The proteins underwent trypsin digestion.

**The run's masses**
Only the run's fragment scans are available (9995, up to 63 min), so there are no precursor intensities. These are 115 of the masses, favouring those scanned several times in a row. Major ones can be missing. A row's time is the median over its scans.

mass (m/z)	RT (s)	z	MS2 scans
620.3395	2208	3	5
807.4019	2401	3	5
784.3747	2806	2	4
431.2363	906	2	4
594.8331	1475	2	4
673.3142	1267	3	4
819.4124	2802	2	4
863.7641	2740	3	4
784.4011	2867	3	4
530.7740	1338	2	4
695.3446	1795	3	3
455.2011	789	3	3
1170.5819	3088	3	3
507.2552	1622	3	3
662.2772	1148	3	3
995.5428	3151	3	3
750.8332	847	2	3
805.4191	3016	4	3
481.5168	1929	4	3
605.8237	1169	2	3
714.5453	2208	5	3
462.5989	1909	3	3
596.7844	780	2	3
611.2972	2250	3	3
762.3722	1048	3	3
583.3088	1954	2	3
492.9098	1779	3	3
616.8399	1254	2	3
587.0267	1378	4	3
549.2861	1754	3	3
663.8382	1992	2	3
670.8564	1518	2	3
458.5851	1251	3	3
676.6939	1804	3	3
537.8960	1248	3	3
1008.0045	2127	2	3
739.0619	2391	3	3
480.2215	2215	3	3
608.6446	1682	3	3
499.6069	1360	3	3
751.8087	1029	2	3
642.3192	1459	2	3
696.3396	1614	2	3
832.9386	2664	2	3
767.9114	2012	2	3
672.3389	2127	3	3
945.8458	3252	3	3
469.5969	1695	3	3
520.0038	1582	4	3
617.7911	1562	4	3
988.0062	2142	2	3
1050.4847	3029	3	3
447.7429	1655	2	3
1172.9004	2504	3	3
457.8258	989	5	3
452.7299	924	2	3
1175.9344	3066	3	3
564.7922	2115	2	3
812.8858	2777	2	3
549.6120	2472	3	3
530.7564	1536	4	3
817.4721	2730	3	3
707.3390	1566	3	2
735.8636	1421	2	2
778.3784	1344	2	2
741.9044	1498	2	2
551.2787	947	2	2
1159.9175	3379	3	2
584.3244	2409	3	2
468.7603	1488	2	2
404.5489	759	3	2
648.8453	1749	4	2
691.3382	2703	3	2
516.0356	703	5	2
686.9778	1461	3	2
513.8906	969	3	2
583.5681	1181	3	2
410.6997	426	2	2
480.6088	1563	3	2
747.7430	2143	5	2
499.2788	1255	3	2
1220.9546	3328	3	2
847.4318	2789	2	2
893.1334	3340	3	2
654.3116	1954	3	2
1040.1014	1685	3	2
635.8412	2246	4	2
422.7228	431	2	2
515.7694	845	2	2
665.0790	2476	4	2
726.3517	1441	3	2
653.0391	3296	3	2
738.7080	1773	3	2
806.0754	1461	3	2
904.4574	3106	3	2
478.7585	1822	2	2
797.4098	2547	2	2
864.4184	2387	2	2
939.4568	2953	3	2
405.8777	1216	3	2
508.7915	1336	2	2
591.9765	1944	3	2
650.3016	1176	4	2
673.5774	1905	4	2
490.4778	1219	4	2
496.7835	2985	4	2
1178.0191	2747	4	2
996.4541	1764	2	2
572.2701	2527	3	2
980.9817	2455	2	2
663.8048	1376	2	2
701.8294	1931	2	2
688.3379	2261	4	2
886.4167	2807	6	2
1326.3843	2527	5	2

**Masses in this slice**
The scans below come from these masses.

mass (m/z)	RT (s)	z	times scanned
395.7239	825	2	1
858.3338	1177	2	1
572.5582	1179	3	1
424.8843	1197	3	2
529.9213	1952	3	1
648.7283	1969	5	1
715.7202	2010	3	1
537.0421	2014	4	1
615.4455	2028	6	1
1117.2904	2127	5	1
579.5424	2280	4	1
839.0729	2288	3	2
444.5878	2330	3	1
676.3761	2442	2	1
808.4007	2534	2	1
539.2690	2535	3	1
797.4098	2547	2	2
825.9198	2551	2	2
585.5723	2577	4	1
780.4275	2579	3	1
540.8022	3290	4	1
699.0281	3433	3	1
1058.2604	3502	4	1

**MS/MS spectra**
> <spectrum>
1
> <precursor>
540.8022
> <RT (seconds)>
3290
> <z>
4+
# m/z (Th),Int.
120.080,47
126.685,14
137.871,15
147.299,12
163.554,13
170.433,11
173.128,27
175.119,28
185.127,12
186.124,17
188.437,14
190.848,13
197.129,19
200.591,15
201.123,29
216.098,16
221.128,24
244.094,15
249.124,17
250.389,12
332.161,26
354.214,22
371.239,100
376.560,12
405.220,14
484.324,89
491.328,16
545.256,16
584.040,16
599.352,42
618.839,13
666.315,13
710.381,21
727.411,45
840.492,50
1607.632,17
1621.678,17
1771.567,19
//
Assigned peaks:
m/z 175.12: y1
m/z 371.24: y3
m/z 186.12: y3 2+
m/z 484.32: y4
m/z 599.35: y5
m/z 727.41: y6
m/z 840.49: y7
m/z 201.12: b2
m/z 545.26: b5
m/z 354.21: y3-NH3
m/z 710.38: y6-NH3
m/z 173.13: a2
m/z 197.13: int. PV
m/z 216.10: int. TN
m/z 221.13: int. TF-CO
m/z 244.09: int. NE
m/z 249.12: int. TF
m/z 120.08: imm F
Ranking: {"VTNETLTLTFTVLQDIPVR": "fairly high, 90%"}

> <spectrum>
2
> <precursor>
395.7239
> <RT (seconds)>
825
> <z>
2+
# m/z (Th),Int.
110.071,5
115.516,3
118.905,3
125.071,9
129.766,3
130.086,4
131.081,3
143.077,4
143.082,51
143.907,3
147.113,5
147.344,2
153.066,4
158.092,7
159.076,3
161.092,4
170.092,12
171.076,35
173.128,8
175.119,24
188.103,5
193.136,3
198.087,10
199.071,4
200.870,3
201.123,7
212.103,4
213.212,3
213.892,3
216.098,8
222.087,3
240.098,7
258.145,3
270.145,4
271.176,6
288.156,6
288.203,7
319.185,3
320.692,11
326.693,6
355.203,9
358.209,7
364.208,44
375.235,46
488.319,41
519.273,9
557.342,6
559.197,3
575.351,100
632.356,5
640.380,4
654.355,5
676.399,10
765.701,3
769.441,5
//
Assigned peaks:
m/z 175.12: y1
m/z 288.20: y2
m/z 375.24: y3
m/z 575.35: y5
m/z 676.40: y6
m/z 216.10: b2
m/z 158.09: y1-NH3
m/z 271.18: y2-NH3
m/z 358.21: y3-NH3
m/z 557.34: y5-H2O
m/z 198.09: b2-H2O
m/z 199.07: b2-NH3
m/z 188.10: a2
m/z 173.13: int. TV-CO
m/z 201.12: int. TV
m/z 270.15: int. VTS-H2O
m/z 288.16: int. VTS
Ranking: {"NTVTSLR": "high, 98%"}

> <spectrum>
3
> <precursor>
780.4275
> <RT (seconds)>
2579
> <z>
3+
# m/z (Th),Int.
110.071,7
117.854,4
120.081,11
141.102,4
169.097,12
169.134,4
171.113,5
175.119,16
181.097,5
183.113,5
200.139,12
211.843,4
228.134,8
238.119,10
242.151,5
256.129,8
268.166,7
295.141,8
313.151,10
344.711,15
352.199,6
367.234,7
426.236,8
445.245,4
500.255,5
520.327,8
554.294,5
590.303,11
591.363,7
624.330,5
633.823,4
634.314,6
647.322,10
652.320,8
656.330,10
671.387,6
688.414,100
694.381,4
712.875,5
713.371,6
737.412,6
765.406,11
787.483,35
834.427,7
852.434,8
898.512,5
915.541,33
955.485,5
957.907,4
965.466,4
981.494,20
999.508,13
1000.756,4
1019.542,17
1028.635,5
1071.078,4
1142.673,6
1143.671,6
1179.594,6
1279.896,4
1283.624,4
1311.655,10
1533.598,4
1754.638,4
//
Assigned peaks:
m/z 175.12: y1
m/z 520.33: y4
m/z 591.36: y5
m/z 688.41: y6
m/z 344.71: y6 2+
m/z 787.48: y7
m/z 915.54: y8
m/z 1028.64: y9
m/z 1142.67: y10
m/z 352.20: b3
m/z 652.32: b5
m/z 765.41: b6
m/z 852.43: b7
m/z 999.51: b8
m/z 500.26: b8 2+
m/z 1311.66: b11
m/z 656.33: b11 2+
m/z 712.88: b12 2+
m/z 671.39: y6-NH3
m/z 898.51: y8-NH3
m/z 634.31: b5-H2O
m/z 834.43: b7-H2O
m/z 981.49: b8-H2O
m/z 1179.59: b10-H2O
m/z 590.30: b10-H2O 2+
m/z 647.32: b11-H2O 2+
m/z 624.33: a5
m/z 737.41: a6
m/z 141.10: int. PA-CO
m/z 169.10: int. PA
m/z 171.11: int. AV
m/z 200.14: int. NI-CO
m/z 228.13: int. NI
m/z 242.15: int. IQ
m/z 268.17: int. VPA
m/z 295.14: int. PTN-H2O
m/z 313.15: int. PTN
m/z 367.23: int. VPAV
m/z 426.24: int. PTNI
m/z 445.25: int. LSFP
m/z 554.29: int. PTNIQ
m/z 110.07: imm H
m/z 120.08: imm F
m/z 713.37: b12 2+ isotope
m/z 1143.67: y10 isotope
Ranking: {"ITHYHLSFPTNIQVPAVVFR": "high, 99%"}

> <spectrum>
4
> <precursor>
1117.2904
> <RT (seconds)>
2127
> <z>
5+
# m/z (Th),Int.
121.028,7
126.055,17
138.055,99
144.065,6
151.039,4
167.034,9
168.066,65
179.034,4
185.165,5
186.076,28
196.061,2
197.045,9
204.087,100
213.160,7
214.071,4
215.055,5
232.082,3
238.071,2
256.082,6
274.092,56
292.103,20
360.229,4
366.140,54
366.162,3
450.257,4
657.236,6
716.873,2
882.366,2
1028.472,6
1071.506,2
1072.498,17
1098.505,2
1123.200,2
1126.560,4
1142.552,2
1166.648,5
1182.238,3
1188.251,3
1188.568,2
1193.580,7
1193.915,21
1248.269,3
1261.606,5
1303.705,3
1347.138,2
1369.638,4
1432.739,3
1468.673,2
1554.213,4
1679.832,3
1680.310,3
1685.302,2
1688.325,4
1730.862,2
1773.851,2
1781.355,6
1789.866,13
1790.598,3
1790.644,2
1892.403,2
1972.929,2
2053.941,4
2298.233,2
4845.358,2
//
Assigned peaks:
m/z 450.26: y4
m/z 1166.65: y11
m/z 1303.71: y12
m/z 1432.74: y13
m/z 716.87: y13 2+
m/z 213.16: b2
m/z 360.23: b3
m/z 1028.47: b19-NH3 2+
m/z 185.17: a2
m/z 138.06: HexNAc fragment oxonium
m/z 144.07: HexNAc fragment oxonium
m/z 168.07: HexNAc-2H2O oxonium
m/z 186.08: HexNAc-H2O oxonium
m/z 204.09: HexNAc oxonium
m/z 274.09: NeuAc-H2O oxonium
m/z 292.10: NeuAc oxonium
m/z 366.14: HexHexNAc oxonium
m/z 657.24: HexHexNAcNeuAc oxonium
m/z 1688.33: Y0 2+
m/z 1789.87: Y1 2+
Ranking: {"VIFITANEANHNSN[+2204.7724]TTTDEHGLAQFSITTTK selected as M+2": "fairly high, 90%"}

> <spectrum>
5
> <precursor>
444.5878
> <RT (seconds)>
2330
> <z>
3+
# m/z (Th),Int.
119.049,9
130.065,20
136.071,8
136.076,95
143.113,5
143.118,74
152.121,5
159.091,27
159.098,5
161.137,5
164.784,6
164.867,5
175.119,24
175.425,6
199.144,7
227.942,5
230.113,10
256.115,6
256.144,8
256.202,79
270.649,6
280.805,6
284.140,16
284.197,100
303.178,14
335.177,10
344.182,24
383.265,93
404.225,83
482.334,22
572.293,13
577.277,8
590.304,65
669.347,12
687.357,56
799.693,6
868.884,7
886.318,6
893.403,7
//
Assigned peaks:
m/z 175.12: y1
m/z 303.18: y2
m/z 404.23: y3
m/z 590.30: y4
m/z 687.36: y5
m/z 344.18: y5 2+
m/z 284.20: b2
m/z 383.27: b3
m/z 482.33: b4
m/z 572.29: y4-H2O
m/z 669.35: y5-H2O
m/z 335.18: y5-H2O 2+
m/z 143.12: a1
m/z 256.20: a2
m/z 199.14: int. VV
m/z 230.11: int. TQ
m/z 256.14: int. PW-CO
m/z 284.14: int. PW
m/z 136.08: imm Y
m/z 159.09: imm W
Ranking: {"[+57.0215]-LLVVYPWTQR": "medium, 75%", "none of these": "very low, 25%"}

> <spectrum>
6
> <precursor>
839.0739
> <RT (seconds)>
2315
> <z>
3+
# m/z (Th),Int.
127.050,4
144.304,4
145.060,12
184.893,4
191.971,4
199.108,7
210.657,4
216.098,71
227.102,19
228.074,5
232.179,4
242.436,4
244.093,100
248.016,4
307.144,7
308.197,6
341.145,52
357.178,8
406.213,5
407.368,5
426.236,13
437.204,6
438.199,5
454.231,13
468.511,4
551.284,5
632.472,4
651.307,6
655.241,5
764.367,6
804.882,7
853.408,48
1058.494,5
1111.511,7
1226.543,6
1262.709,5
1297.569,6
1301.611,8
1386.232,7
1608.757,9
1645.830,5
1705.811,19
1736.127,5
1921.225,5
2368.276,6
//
Assigned peaks:
m/z 307.14: y2
m/z 406.21: y3
m/z 764.37: y6
m/z 1111.51: y9
m/z 1226.54: y10
m/z 1297.57: y11
m/z 1608.76: y14
m/z 804.88: y14 2+
m/z 1705.81: y15
m/z 853.41: y15 2+
m/z 244.09: b2
m/z 357.18: b3
m/z 454.23: b4
m/z 438.20: y7-H2O 2+
m/z 145.06: a1
m/z 216.10: a2
m/z 426.24: a4
m/z 199.11: int. PE-CO
m/z 227.10: int. PE
m/z 308.20: int. LPP
m/z 341.15: int. PEN
m/z 551.28: int. PENLP
Ranking: {"[+57.0215]-DAIPENLPPLTADFAEDKDVC[+57.0215]K": "medium, 65%", "D[+57.0215]AIPENLPPLTADFAEDKDVC[+57.0215]K": "very low, 10%", "none of these": "very low, 25%"}
The fragments leave the site open.

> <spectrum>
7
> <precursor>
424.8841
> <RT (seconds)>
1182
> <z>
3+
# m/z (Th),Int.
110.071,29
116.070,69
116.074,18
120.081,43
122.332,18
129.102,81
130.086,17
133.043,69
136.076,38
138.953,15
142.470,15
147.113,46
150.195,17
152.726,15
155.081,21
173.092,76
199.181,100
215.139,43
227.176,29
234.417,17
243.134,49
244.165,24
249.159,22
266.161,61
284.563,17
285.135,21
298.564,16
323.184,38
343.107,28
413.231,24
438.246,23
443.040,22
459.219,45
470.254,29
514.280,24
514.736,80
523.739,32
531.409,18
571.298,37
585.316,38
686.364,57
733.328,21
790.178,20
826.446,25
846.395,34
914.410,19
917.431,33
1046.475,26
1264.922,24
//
Assigned peaks:
m/z 116.07: y1
m/z 244.17: y2
m/z 438.25: y3
m/z 585.32: y4
m/z 686.36: y5
m/z 846.40: y6
m/z 917.43: y7
m/z 459.22: y7 2+
m/z 1046.48: y8
m/z 523.74: y8 2+
m/z 227.18: b2
m/z 514.74: y8-H2O 2+
m/z 199.18: a2
m/z 470.25: int. FH[+57.0215]K
m/z 571.30: int. TFH[+57.0215]K
m/z 110.07: imm H
m/z 120.08: imm F
m/z 133.04: imm C(cam)
Ranking: {"LLEAC[+57.0215]TFH[+57.0215]KP": "medium, 70%", "none of these": "very low, 30%"}

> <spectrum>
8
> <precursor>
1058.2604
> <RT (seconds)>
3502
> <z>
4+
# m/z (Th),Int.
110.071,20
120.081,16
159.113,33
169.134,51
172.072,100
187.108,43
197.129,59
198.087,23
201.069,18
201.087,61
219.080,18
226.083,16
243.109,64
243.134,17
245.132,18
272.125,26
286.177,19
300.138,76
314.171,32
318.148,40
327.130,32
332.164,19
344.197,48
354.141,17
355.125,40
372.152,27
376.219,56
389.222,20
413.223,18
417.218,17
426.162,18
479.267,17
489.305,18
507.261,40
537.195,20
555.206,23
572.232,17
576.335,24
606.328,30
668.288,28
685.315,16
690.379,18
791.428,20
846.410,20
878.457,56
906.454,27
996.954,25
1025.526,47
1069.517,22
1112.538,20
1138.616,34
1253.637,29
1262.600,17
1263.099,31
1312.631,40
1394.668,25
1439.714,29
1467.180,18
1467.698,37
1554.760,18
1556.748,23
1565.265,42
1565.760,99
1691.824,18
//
Assigned peaks:
m/z 376.22: y3
m/z 489.31: y4
m/z 576.34: y5
m/z 690.38: y6
m/z 791.43: y7
m/z 878.46: y8
m/z 1025.53: y9
m/z 1138.62: y10
m/z 1253.64: y11
m/z 1439.71: y12
m/z 1112.54: y19 2+
m/z 1262.60: y21 2+
m/z 1565.27: y26 2+
m/z 172.07: b2
m/z 243.11: b3
m/z 372.15: b4
m/z 572.23: b6
m/z 685.32: b7
m/z 1556.75: y26-NH3 2+
m/z 226.08: b3-NH3
m/z 354.14: b4-H2O
m/z 355.13: b4-NH3
m/z 426.16: b5-NH3
m/z 555.21: b6-NH3
m/z 668.29: b7-NH3
m/z 159.11: int. SV-CO
m/z 169.13: int. VP-CO
m/z 187.11: int. SV
m/z 197.13: int. VP
m/z 201.07: int. MS-H2O
m/z 201.09: int. AE
m/z 219.08: int. MS
m/z 243.13: int. EL
m/z 245.13: int. LM
m/z 272.13: int. AEA
m/z 286.18: int. SVV
m/z 300.14: int. MSV-H2O
m/z 314.17: int. AEL
m/z 318.15: int. MSV
m/z 332.16: int. LMS
m/z 344.20: int. PVF
m/z 417.22: int. MSVV
m/z 507.26: int. PVFY
m/z 606.33: int. PVFYV
m/z 110.07: imm H
m/z 120.08: imm F
m/z 1263.10: y21 2+ isotope
m/z 1565.76: y26 2+ isotope
Ranking: {"GNAEAELMSVVPVFYVYHYLEAGHNWDIFSTNSLTQK": "high, 98%"}

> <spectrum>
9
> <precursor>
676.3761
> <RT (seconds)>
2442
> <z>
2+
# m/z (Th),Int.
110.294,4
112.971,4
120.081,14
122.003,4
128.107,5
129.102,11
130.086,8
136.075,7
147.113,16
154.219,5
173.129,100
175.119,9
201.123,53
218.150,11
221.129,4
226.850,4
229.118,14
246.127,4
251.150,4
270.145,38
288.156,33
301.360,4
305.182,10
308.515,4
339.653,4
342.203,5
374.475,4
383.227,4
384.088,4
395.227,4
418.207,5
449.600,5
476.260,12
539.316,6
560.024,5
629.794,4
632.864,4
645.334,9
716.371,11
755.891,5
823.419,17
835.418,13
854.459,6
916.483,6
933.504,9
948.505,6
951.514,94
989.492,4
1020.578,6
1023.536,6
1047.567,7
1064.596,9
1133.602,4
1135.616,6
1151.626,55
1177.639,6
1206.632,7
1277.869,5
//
Assigned peaks:
m/z 147.11: y1
m/z 218.15: y2
m/z 305.18: y3
m/z 854.46: y8
m/z 951.51: y9
m/z 476.26: y9 2+
m/z 1064.60: y10
m/z 1151.63: y11
m/z 632.86: y12 2+
m/z 201.12: b2
m/z 288.16: b3
m/z 835.42: b8
m/z 948.51: b9
m/z 1047.57: b10
m/z 129.10: y1-H2O
m/z 130.09: y1-NH3
m/z 933.50: y9-H2O
m/z 270.15: b3-H2O
m/z 383.23: b4-H2O
m/z 173.13: a2
Ranking: {"SISLPSLDLVSAK + a sodium ion in place of a proton (+21.982 Da) (site open)": "fairly high, 90%"}

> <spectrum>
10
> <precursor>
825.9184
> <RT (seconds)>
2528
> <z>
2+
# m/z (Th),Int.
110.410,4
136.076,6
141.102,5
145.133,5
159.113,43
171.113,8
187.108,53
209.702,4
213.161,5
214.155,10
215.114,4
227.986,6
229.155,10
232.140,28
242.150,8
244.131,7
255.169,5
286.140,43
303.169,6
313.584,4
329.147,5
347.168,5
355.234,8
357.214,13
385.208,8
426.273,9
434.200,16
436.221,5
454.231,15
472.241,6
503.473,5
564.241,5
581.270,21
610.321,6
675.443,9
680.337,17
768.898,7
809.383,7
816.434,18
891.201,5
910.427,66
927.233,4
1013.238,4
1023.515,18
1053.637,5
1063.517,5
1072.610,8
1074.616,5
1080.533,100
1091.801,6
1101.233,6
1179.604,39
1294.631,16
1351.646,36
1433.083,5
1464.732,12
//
Assigned peaks: none
Ranking: no reliable match

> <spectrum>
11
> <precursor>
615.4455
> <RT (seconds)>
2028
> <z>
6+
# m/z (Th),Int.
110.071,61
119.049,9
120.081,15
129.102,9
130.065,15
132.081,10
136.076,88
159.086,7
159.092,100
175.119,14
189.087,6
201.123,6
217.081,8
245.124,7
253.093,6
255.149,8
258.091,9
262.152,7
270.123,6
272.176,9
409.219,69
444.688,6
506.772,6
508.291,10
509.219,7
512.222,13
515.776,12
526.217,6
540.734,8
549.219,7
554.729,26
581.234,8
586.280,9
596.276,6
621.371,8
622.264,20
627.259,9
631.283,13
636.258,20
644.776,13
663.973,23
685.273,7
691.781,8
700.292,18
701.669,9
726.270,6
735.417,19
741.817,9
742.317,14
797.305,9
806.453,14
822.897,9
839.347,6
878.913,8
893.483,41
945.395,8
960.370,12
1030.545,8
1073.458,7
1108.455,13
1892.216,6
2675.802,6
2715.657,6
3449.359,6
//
Assigned peaks:
m/z 175.12: y1
m/z 262.15: y2
m/z 409.22: y3
m/z 508.29: y4
m/z 621.37: y5
m/z 735.42: y6
m/z 806.45: y7
m/z 893.48: y8
m/z 1030.55: y9
m/z 515.78: y9 2+
m/z 822.90: y14 2+
m/z 663.97: y17 3+
m/z 701.67: y18 3+
m/z 631.28: b5
m/z 444.69: b7 2+
m/z 526.22: b8 2+
m/z 1108.46: b9
m/z 554.73: b9 2+
m/z 636.26: b10 2+
m/z 700.29: b11 2+
m/z 245.12: y2-NH3
m/z 506.77: y9-H2O 2+
m/z 878.91: y15-NH3 2+
m/z 627.26: b10-H2O 2+
m/z 691.78: b11-NH3 2+
m/z 189.09: int. SE-CO
m/z 201.12: int. LS
m/z 217.08: int. SE
m/z 253.09: int. DH
m/z 258.09: int. PC[+57.0215]
m/z 110.07: imm H
m/z 120.08: imm F
m/z 136.08: imm Y
m/z 159.09: imm W
Ranking: {"YKDHSPC[+57.0215]YGYQWLSEEHQDAYHSANLVFSR": "high, 99%"}

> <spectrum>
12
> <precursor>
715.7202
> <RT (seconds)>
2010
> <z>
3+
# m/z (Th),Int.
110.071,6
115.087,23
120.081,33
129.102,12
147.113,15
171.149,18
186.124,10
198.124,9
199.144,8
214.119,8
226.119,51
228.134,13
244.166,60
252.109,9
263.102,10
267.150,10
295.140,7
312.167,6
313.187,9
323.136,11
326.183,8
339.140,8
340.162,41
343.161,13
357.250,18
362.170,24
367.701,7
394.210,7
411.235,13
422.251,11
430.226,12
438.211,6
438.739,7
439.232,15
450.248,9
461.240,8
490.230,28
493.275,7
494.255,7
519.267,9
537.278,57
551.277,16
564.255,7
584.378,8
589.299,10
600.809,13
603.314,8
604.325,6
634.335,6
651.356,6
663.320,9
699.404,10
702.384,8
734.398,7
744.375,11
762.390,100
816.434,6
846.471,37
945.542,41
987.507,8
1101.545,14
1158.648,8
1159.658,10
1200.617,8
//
Assigned peaks:
m/z 147.11: y1
m/z 244.17: y2
m/z 357.25: y3
m/z 584.38: y5
m/z 699.40: y6
m/z 846.47: y7
m/z 945.54: y8
m/z 1158.65: y10
m/z 199.14: b2
m/z 313.19: b3
m/z 450.25: b4
m/z 537.28: b5
m/z 634.34: b6
m/z 762.39: b7
m/z 430.23: b8 2+
m/z 987.51: b9
m/z 494.26: b9 2+
m/z 1101.55: b10
m/z 551.28: b10 2+
m/z 1200.62: b11
m/z 600.81: b11 2+
m/z 129.10: y1-H2O
m/z 519.27: b5-H2O
m/z 744.38: b7-H2O
m/z 171.15: a2
m/z 422.25: a4
m/z 734.40: a7
m/z 186.12: int. VN-CO
m/z 198.12: int. PQ-CO
m/z 214.12: int. VN
m/z 226.12: int. PQ
m/z 228.13: int. VQ
m/z 252.11: int. NH
m/z 263.10: int. FD
m/z 339.14: int. NHS
m/z 340.16: int. PQN
m/z 343.16: int. DVQ
m/z 362.17: int. VFD
m/z 438.21: int. VNHS
m/z 439.23: int. PQNV
m/z 461.24: int. VVFD
m/z 490.23: int. FDVQ
m/z 110.07: imm H
m/z 120.08: imm F
m/z 1159.66: y10 isotope
Ranking: {"VVNHSPQPQNVVFDVQIPK": "high, 99%"}

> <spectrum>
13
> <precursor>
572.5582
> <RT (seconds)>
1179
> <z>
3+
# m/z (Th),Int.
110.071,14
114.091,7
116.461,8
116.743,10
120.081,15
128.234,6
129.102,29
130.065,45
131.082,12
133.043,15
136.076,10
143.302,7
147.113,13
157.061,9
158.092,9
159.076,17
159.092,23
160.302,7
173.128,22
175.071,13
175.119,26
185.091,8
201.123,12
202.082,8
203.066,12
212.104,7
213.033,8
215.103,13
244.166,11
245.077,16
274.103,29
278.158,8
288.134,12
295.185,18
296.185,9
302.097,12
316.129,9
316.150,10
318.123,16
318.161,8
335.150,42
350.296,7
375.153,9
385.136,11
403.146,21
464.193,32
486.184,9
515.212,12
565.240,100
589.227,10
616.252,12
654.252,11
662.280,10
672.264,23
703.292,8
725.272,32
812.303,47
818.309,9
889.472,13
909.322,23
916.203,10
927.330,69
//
Assigned peaks:
m/z 175.12: y1
m/z 335.15: y2
m/z 464.19: y3
m/z 565.24: y4
m/z 725.27: y5
m/z 812.30: y6
m/z 927.33: y7
m/z 159.08: b2
m/z 274.10: b3
m/z 403.15: b4
m/z 589.23: b5
m/z 158.09: y1-NH3
m/z 318.12: y2-NH3
m/z 909.32: y7-H2O
m/z 385.14: b4-H2O
m/z 672.26: b6-H2O
m/z 131.08: a2
m/z 375.15: a4
m/z 173.13: int. TV-CO
m/z 175.07: int. DS-CO
m/z 201.12: int. TV
m/z 203.07: int. DS
m/z 215.10: int. VD
m/z 245.08: int. DE
m/z 288.13: int. WT
m/z 302.10: int. GDE
m/z 316.13: int. EW
m/z 316.15: int. TVD
m/z 133.04: imm C(cam)
m/z 159.09: imm W
Ranking: {"TGDEWTVDSC[+57.0215]TEC[+57.0215]R": "high, 99%"}

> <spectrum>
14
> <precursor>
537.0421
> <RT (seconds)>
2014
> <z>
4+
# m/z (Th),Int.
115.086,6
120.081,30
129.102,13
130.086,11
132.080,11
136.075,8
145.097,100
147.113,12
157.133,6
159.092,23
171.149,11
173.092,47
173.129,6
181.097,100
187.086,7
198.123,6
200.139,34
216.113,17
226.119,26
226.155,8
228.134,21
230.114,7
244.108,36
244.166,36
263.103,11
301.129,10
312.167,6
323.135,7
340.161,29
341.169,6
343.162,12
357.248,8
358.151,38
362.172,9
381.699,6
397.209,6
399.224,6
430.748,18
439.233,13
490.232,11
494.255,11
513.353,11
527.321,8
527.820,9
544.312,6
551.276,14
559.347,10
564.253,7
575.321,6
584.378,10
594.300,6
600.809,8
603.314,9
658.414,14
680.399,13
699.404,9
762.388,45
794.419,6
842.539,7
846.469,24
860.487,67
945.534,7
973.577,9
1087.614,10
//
Same neutral mass as scan 12, in a different charge state and at about the same time. The peaks in common include scan 12's b11 2+, y1, y2, y3, y5, y6, y7 and y8.
Assigned peaks:
m/z 147.11: y1
m/z 244.17: y2
m/z 357.25: y3
m/z 584.38: y5
m/z 699.40: y6
m/z 846.47: y7
m/z 945.53: y8
m/z 762.39: b7
m/z 381.70: b7 2+
m/z 494.26: b9 2+
m/z 551.28: b10 2+
m/z 600.81: b11 2+
m/z 129.10: y1-H2O
m/z 130.09: y1-NH3
m/z 226.16: y2-H2O
m/z 171.15: a2
m/z 340.16: int. PQN
m/z 343.16: int. DVQ
m/z 362.17: int. VFD
m/z 439.23: int. PQNV
m/z 490.23: int. FDVQ
m/z 120.08: imm F
Ranking: {"VVNHSPQPQNVVFDVQIPK": "high, 99%"}

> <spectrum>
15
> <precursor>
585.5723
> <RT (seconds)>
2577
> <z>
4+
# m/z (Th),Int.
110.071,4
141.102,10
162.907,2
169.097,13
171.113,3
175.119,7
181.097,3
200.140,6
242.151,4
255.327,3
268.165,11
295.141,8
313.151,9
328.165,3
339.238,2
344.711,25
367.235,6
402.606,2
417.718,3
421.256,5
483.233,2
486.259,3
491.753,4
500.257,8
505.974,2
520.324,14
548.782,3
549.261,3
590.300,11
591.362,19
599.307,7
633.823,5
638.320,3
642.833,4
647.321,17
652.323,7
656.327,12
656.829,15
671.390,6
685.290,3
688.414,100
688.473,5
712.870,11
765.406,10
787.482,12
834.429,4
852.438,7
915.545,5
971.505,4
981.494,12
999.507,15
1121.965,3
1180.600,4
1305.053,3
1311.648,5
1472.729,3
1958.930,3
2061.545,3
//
The same neutral mass as scan 3, at another charge and at about the same time. The peaks in common include that scan's b12 2+, y1, y4, y5, y6, y6 2+, y7 and y8.
Assigned peaks:
m/z 175.12: y1
m/z 421.26: y3
m/z 520.32: y4
m/z 591.36: y5
m/z 688.41: y6
m/z 344.71: y6 2+
m/z 787.48: y7
m/z 915.55: y8
m/z 652.32: b5
m/z 765.41: b6
m/z 852.44: b7
m/z 999.51: b8
m/z 500.26: b8 2+
m/z 548.78: b9 2+
m/z 599.31: b10 2+
m/z 1311.65: b11
m/z 656.33: b11 2+
m/z 712.87: b12 2+
m/z 671.39: y6-NH3
m/z 834.43: b7-H2O
m/z 417.72: b7-H2O 2+
m/z 981.49: b8-H2O
m/z 590.30: b10-H2O 2+
m/z 647.32: b11-H2O 2+
m/z 971.51: a8
m/z 141.10: int. PA-CO
m/z 169.10: int. PA
m/z 171.11: int. AV
m/z 242.15: int. IQ
m/z 268.17: int. VPA
m/z 295.14: int. PTN-H2O
m/z 313.15: int. PTN
m/z 367.24: int. VPAV
m/z 110.07: imm H
m/z 656.83: b11 2+ isotope
Ranking: {"ITHYHLSFPTNIQVPAVVFR": "high, 99%"}

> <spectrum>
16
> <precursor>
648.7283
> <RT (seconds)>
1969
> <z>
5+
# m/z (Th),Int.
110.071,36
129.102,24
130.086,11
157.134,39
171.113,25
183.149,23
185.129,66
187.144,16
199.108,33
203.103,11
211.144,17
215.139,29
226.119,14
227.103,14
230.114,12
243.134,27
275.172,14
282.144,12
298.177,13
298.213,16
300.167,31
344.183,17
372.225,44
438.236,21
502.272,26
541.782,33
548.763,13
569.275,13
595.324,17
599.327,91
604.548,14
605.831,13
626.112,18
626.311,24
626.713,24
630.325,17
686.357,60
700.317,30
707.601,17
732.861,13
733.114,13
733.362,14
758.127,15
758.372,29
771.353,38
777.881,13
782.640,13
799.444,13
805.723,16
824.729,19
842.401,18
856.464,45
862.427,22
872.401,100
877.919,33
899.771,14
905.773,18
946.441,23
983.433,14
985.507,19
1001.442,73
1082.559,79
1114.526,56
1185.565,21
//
Assigned peaks:
m/z 502.27: y4
m/z 599.33: y5
m/z 300.17: y5 2+
m/z 686.36: y6
m/z 799.44: y7
m/z 856.46: y8
m/z 985.51: y9
m/z 1082.56: y10
m/z 541.78: y10 2+
m/z 605.83: y11 2+
m/z 777.88: y14 2+
m/z 842.40: y15 2+
m/z 877.92: y16 2+
m/z 946.44: y17 2+
m/z 805.72: y21 3+
m/z 824.73: y22 3+
m/z 862.43: y23 3+
m/z 626.11: y28 5+
m/z 211.14: b2
m/z 183.15: a2
m/z 298.18: int. LSP
m/z 344.18: int. TLE
m/z 110.07: imm H
m/z 626.31: y28 5+ isotope
Ranking: {"LPTTLELGHC[+57.0215]IIHAENDDKPEGLSPNVNR": "high, 99%"}

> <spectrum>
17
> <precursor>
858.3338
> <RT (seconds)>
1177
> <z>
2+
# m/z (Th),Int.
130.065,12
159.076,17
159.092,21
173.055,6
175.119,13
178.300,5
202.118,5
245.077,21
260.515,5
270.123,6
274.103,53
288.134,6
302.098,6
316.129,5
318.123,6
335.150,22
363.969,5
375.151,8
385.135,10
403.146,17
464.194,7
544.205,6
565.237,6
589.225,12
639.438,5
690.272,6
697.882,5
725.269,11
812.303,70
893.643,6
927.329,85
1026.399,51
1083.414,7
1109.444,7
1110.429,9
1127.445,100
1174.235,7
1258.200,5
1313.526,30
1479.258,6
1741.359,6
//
The same neutral mass as scan 13, in a different charge state and at about the same time. Shared peaks include that scan's b5, y1, y2, y3, y4, y5, y6 and y7.
Assigned peaks:
m/z 175.12: y1
m/z 335.15: y2
m/z 464.19: y3
m/z 565.24: y4
m/z 725.27: y5
m/z 812.30: y6
m/z 927.33: y7
m/z 1026.40: y8
m/z 1127.45: y9
m/z 1313.53: y10
m/z 159.08: b2
m/z 274.10: b3
m/z 403.15: b4
m/z 589.23: b5
m/z 690.27: b6
m/z 318.12: y2-NH3
m/z 1109.44: y9-H2O
m/z 1110.43: y9-NH3
m/z 385.14: b4-H2O
m/z 375.15: a4
m/z 173.06: int. GD
m/z 245.08: int. DE
m/z 270.12: int. WT-H2O
m/z 288.13: int. WT
m/z 302.10: int. GDE
m/z 316.13: int. EW
m/z 159.09: imm W
Ranking: {"TGDEWTVDSC[+57.0215]TEC[+57.0215]R": "high, 99%"}

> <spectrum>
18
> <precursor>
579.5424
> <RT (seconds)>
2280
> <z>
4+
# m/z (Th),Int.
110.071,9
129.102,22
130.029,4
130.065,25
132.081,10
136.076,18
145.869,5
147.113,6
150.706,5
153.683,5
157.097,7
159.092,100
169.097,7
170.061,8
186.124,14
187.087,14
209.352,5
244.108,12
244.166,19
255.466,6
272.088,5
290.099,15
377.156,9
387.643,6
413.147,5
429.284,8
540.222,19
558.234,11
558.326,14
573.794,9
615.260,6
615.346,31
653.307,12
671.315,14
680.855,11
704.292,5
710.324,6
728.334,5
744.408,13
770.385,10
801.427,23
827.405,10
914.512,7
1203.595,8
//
Assigned peaks:
m/z 147.11: y1
m/z 244.17: y2
m/z 429.28: y3
m/z 558.33: y4
m/z 615.35: y5
m/z 801.43: y6
m/z 914.51: y7
m/z 1203.60: y10
m/z 558.23: b5
m/z 671.32: b6
m/z 770.39: b7
m/z 129.10: y1-H2O
m/z 377.16: b4-H2O
m/z 540.22: b5-H2O
m/z 653.31: b6-H2O
m/z 157.10: int. GV
m/z 244.11: int. WG
m/z 272.09: int. SSD-H2O
m/z 290.10: int. SSD
m/z 110.07: imm H
m/z 136.08: imm Y
m/z 159.09: imm W
Ranking: {"EGAHYLVWGVSSDLWGEK[+57.0215]PK": "medium, 70%", "none of these": "very low, 30%"}

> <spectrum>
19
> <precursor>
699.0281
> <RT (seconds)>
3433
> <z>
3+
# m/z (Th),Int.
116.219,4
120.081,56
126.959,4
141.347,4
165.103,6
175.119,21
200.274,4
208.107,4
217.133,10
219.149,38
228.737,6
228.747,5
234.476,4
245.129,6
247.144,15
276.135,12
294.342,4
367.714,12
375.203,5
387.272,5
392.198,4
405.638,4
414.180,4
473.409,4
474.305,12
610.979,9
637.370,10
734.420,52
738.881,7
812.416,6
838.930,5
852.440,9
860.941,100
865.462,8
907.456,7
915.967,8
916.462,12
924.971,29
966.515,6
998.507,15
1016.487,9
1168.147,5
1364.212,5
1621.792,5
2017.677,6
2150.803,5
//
Assigned peaks:
m/z 175.12: y1
m/z 387.27: y3
m/z 474.31: y4
m/z 637.37: y5
m/z 734.42: y6
m/z 367.71: y6 2+
m/z 966.52: y8
m/z 738.88: y12 2+
m/z 812.42: y13 2+
m/z 860.94: y14 2+
m/z 924.97: y15 2+
m/z 998.51: y16 2+
m/z 247.14: b2
m/z 375.20: b3
m/z 865.46: b7
m/z 1016.49: b8
m/z 915.97: y15-H2O 2+
m/z 916.46: y15-NH3 2+
m/z 219.15: a2
m/z 217.13: int. PF-CO
m/z 245.13: int. PF
m/z 276.14: int. FQ
m/z 392.20: int. PFF
m/z 120.08: imm F
Ranking: {"VFQPFFVELTMPYSVIR plus a sodium ion in place of a proton (+21.982 Da), site not determined": "fairly high, 90%"}

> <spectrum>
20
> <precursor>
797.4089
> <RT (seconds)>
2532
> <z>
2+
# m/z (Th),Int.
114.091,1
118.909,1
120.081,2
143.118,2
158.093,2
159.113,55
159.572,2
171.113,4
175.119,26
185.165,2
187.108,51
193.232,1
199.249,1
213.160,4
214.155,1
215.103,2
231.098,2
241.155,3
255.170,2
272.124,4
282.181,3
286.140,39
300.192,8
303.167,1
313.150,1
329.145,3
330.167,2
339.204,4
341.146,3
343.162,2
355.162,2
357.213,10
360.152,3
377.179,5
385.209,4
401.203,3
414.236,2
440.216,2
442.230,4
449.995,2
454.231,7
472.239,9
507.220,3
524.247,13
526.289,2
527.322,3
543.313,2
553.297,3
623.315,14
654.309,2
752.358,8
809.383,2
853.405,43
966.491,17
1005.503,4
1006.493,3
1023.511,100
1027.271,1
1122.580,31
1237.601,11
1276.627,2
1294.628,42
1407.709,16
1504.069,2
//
Assigned peaks:
m/z 175.12: y1
m/z 377.18: y3
m/z 524.25: y4
m/z 623.32: y5
m/z 752.36: y6
m/z 853.41: y7
m/z 966.49: y8
m/z 1023.51: y9
m/z 1122.58: y10
m/z 1237.60: y11
m/z 1294.63: y12
m/z 1407.71: y13
m/z 187.11: b2
m/z 300.19: b3
m/z 357.21: b4
m/z 472.24: b5
m/z 158.09: y1-NH3
m/z 360.15: y3-NH3
m/z 507.22: y4-NH3
m/z 1005.50: y9-H2O
m/z 1006.49: y9-NH3
m/z 1276.63: y12-H2O
m/z 282.18: b3-H2O
m/z 339.20: b4-H2O
m/z 454.23: b5-H2O
m/z 553.30: b6-H2O
m/z 159.11: a2
m/z 143.12: int. LG-CO
m/z 171.11: int. LG
m/z 185.17: int. VL-CO
m/z 213.16: int. VL
m/z 215.10: int. DV
m/z 231.10: int. TE
m/z 272.12: int. GDV
m/z 286.14: int. LGD
m/z 329.15: int. GDVG
m/z 330.17: int. TEV
m/z 385.21: int. VLGD
m/z 401.20: int. GITE
m/z 120.08: imm F
Ranking: {"SVLGDVGITEVFSDR": "high, 99%"}

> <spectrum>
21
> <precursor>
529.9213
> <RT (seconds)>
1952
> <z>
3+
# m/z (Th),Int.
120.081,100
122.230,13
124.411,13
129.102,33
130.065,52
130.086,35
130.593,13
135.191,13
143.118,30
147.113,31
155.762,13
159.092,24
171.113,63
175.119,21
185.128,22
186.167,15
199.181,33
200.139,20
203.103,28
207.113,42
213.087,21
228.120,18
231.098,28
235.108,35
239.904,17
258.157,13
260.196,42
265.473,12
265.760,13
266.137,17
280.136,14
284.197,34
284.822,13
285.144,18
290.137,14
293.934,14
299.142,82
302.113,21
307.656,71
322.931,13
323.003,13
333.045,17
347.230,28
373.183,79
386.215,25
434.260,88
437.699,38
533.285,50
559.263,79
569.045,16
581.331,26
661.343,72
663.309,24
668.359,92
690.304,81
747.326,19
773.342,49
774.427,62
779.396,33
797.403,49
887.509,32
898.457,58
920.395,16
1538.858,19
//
Assigned peaks:
m/z 147.11: y1
m/z 260.20: y2
m/z 347.23: y3
m/z 434.26: y4
m/z 581.33: y5
m/z 668.36: y6
m/z 797.40: y7
m/z 898.46: y8
m/z 258.16: b2
m/z 373.18: b3
m/z 559.26: b4
m/z 280.14: b4 2+
m/z 690.30: b5
m/z 920.40: b7
m/z 129.10: y1-H2O
m/z 130.09: y1-NH3
m/z 779.40: y7-H2O
m/z 773.34: b6-H2O
m/z 203.10: int. TE-CO
m/z 207.11: int. SF-CO
m/z 213.09: int. TE-H2O
m/z 231.10: int. TE
m/z 235.11: int. SF
m/z 302.11: int. DW
m/z 120.08: imm F
m/z 159.09: imm W
Ranking: {"TRDWMTESFSSLK": "high, 99%"}

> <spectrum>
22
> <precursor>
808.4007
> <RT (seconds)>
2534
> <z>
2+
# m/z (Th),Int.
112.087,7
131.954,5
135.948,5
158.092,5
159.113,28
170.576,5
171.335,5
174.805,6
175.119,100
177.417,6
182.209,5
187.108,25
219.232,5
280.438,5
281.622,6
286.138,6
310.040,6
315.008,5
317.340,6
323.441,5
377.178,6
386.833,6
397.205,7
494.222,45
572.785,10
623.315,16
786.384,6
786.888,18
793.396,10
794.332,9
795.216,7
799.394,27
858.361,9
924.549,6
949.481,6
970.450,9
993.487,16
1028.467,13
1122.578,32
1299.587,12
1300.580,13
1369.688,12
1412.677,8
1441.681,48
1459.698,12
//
Assigned peaks:
m/z 175.12: y1
m/z 377.18: y3
m/z 623.32: y5
m/z 1122.58: y10
m/z 187.11: b2
m/z 494.22: b5
m/z 993.49: b10
m/z 1441.68: b14
m/z 158.09: y1-NH3
m/z 1299.59: y12-NH3
m/z 1412.68: y13-NH3
m/z 159.11: a2
m/z 799.39: prec-H2O 2+
m/z 112.09: imm R-NH3
m/z 1300.58: y12-NH3 isotope
Ranking: {"SVLGDVGITEVFSDR with a sodium ion in place of a proton (+21.982 Da) (unlocalised)": "low, 40%", "none of these": "low, 60%"}

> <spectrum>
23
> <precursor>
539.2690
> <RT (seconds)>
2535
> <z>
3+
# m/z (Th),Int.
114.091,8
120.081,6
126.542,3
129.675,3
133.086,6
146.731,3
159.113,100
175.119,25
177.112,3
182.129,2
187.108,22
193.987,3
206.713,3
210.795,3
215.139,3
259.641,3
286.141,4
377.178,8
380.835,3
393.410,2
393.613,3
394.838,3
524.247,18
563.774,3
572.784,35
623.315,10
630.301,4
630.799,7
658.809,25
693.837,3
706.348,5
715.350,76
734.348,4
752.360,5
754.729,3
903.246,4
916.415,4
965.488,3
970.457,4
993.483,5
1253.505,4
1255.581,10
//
Relative to scan 20, the neutral mass is about 21.98 Da heavier. The peaks in common include scan 20's b2, y1, y3, y4 and y5.
Assigned peaks:
m/z 175.12: y1
m/z 377.18: y3
m/z 524.25: y4
m/z 623.32: y5
m/z 572.78: y10 2+
m/z 630.30: y11 2+
m/z 658.81: y12 2+
m/z 715.35: y13 2+
m/z 187.11: b2
m/z 993.48: b10
m/z 970.46: y8-H2O
m/z 563.77: y10-H2O 2+
m/z 706.35: y13-H2O 2+
m/z 159.11: a2
m/z 965.49: a10
m/z 215.14: int. IT
m/z 286.14: int. LGD
m/z 120.08: imm F
Ranking: {"SVLGDVGITEVFSDR + a sodium ion in place of a proton (+21.982 Da) (site open)": "fairly high, 90%"}

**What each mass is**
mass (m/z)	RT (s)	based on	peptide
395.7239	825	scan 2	NTVTSLR
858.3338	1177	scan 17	TGDEWTVDSC[+57.0215]TEC[+57.0215]R
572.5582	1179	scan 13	TGDEWTVDSC[+57.0215]TEC[+57.0215]R
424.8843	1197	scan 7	LLEAC[+57.0215]TFH[+57.0215]KP (uncertain)
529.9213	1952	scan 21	TRDWMTESFSSLK
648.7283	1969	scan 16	LPTTLELGHC[+57.0215]IIHAENDDKPEGLSPNVNR
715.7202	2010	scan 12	VVNHSPQPQNVVFDVQIPK
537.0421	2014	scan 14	VVNHSPQPQNVVFDVQIPK
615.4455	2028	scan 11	YKDHSPC[+57.0215]YGYQWLSEEHQDAYHSANLVFSR
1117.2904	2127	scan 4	VIFITANEANHNSN[+2204.7724]TTTDEHGLAQFSITTTK selected as M+2
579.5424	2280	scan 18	EGAHYLVWGVSSDLWGEK[+57.0215]PK (uncertain)
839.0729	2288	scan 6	[+57.0215]-DAIPENLPPLTADFAEDKDVC[+57.0215]K (uncertain)
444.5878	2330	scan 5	[+57.0215]-LLVVYPWTQR (uncertain)
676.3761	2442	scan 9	SISLPSLDLVSAK plus a sodium ion in place of a proton (+21.982 Da), site not determined
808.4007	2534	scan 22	SVLGDVGITEVFSDR plus a sodium ion in place of a proton (+21.982 Da), site not determined (only a guess)
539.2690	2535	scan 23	SVLGDVGITEVFSDR, carrying a sodium ion in place of a proton (+21.982 Da) at an undetermined site
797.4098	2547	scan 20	SVLGDVGITEVFSDR
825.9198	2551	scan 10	not assigned
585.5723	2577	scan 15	ITHYHLSFPTNIQVPAVVFR
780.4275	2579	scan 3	ITHYHLSFPTNIQVPAVVFR
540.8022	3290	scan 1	VTNETLTLTFTVLQDIPVR
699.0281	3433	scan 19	VFQPFFVELTMPYSVIR with a sodium ion in place of a proton (+21.982 Da); the site is not settled
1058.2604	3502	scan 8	GNAEAELMSVVPVFYVYHYLEAGHNWDIFSTNSLTQK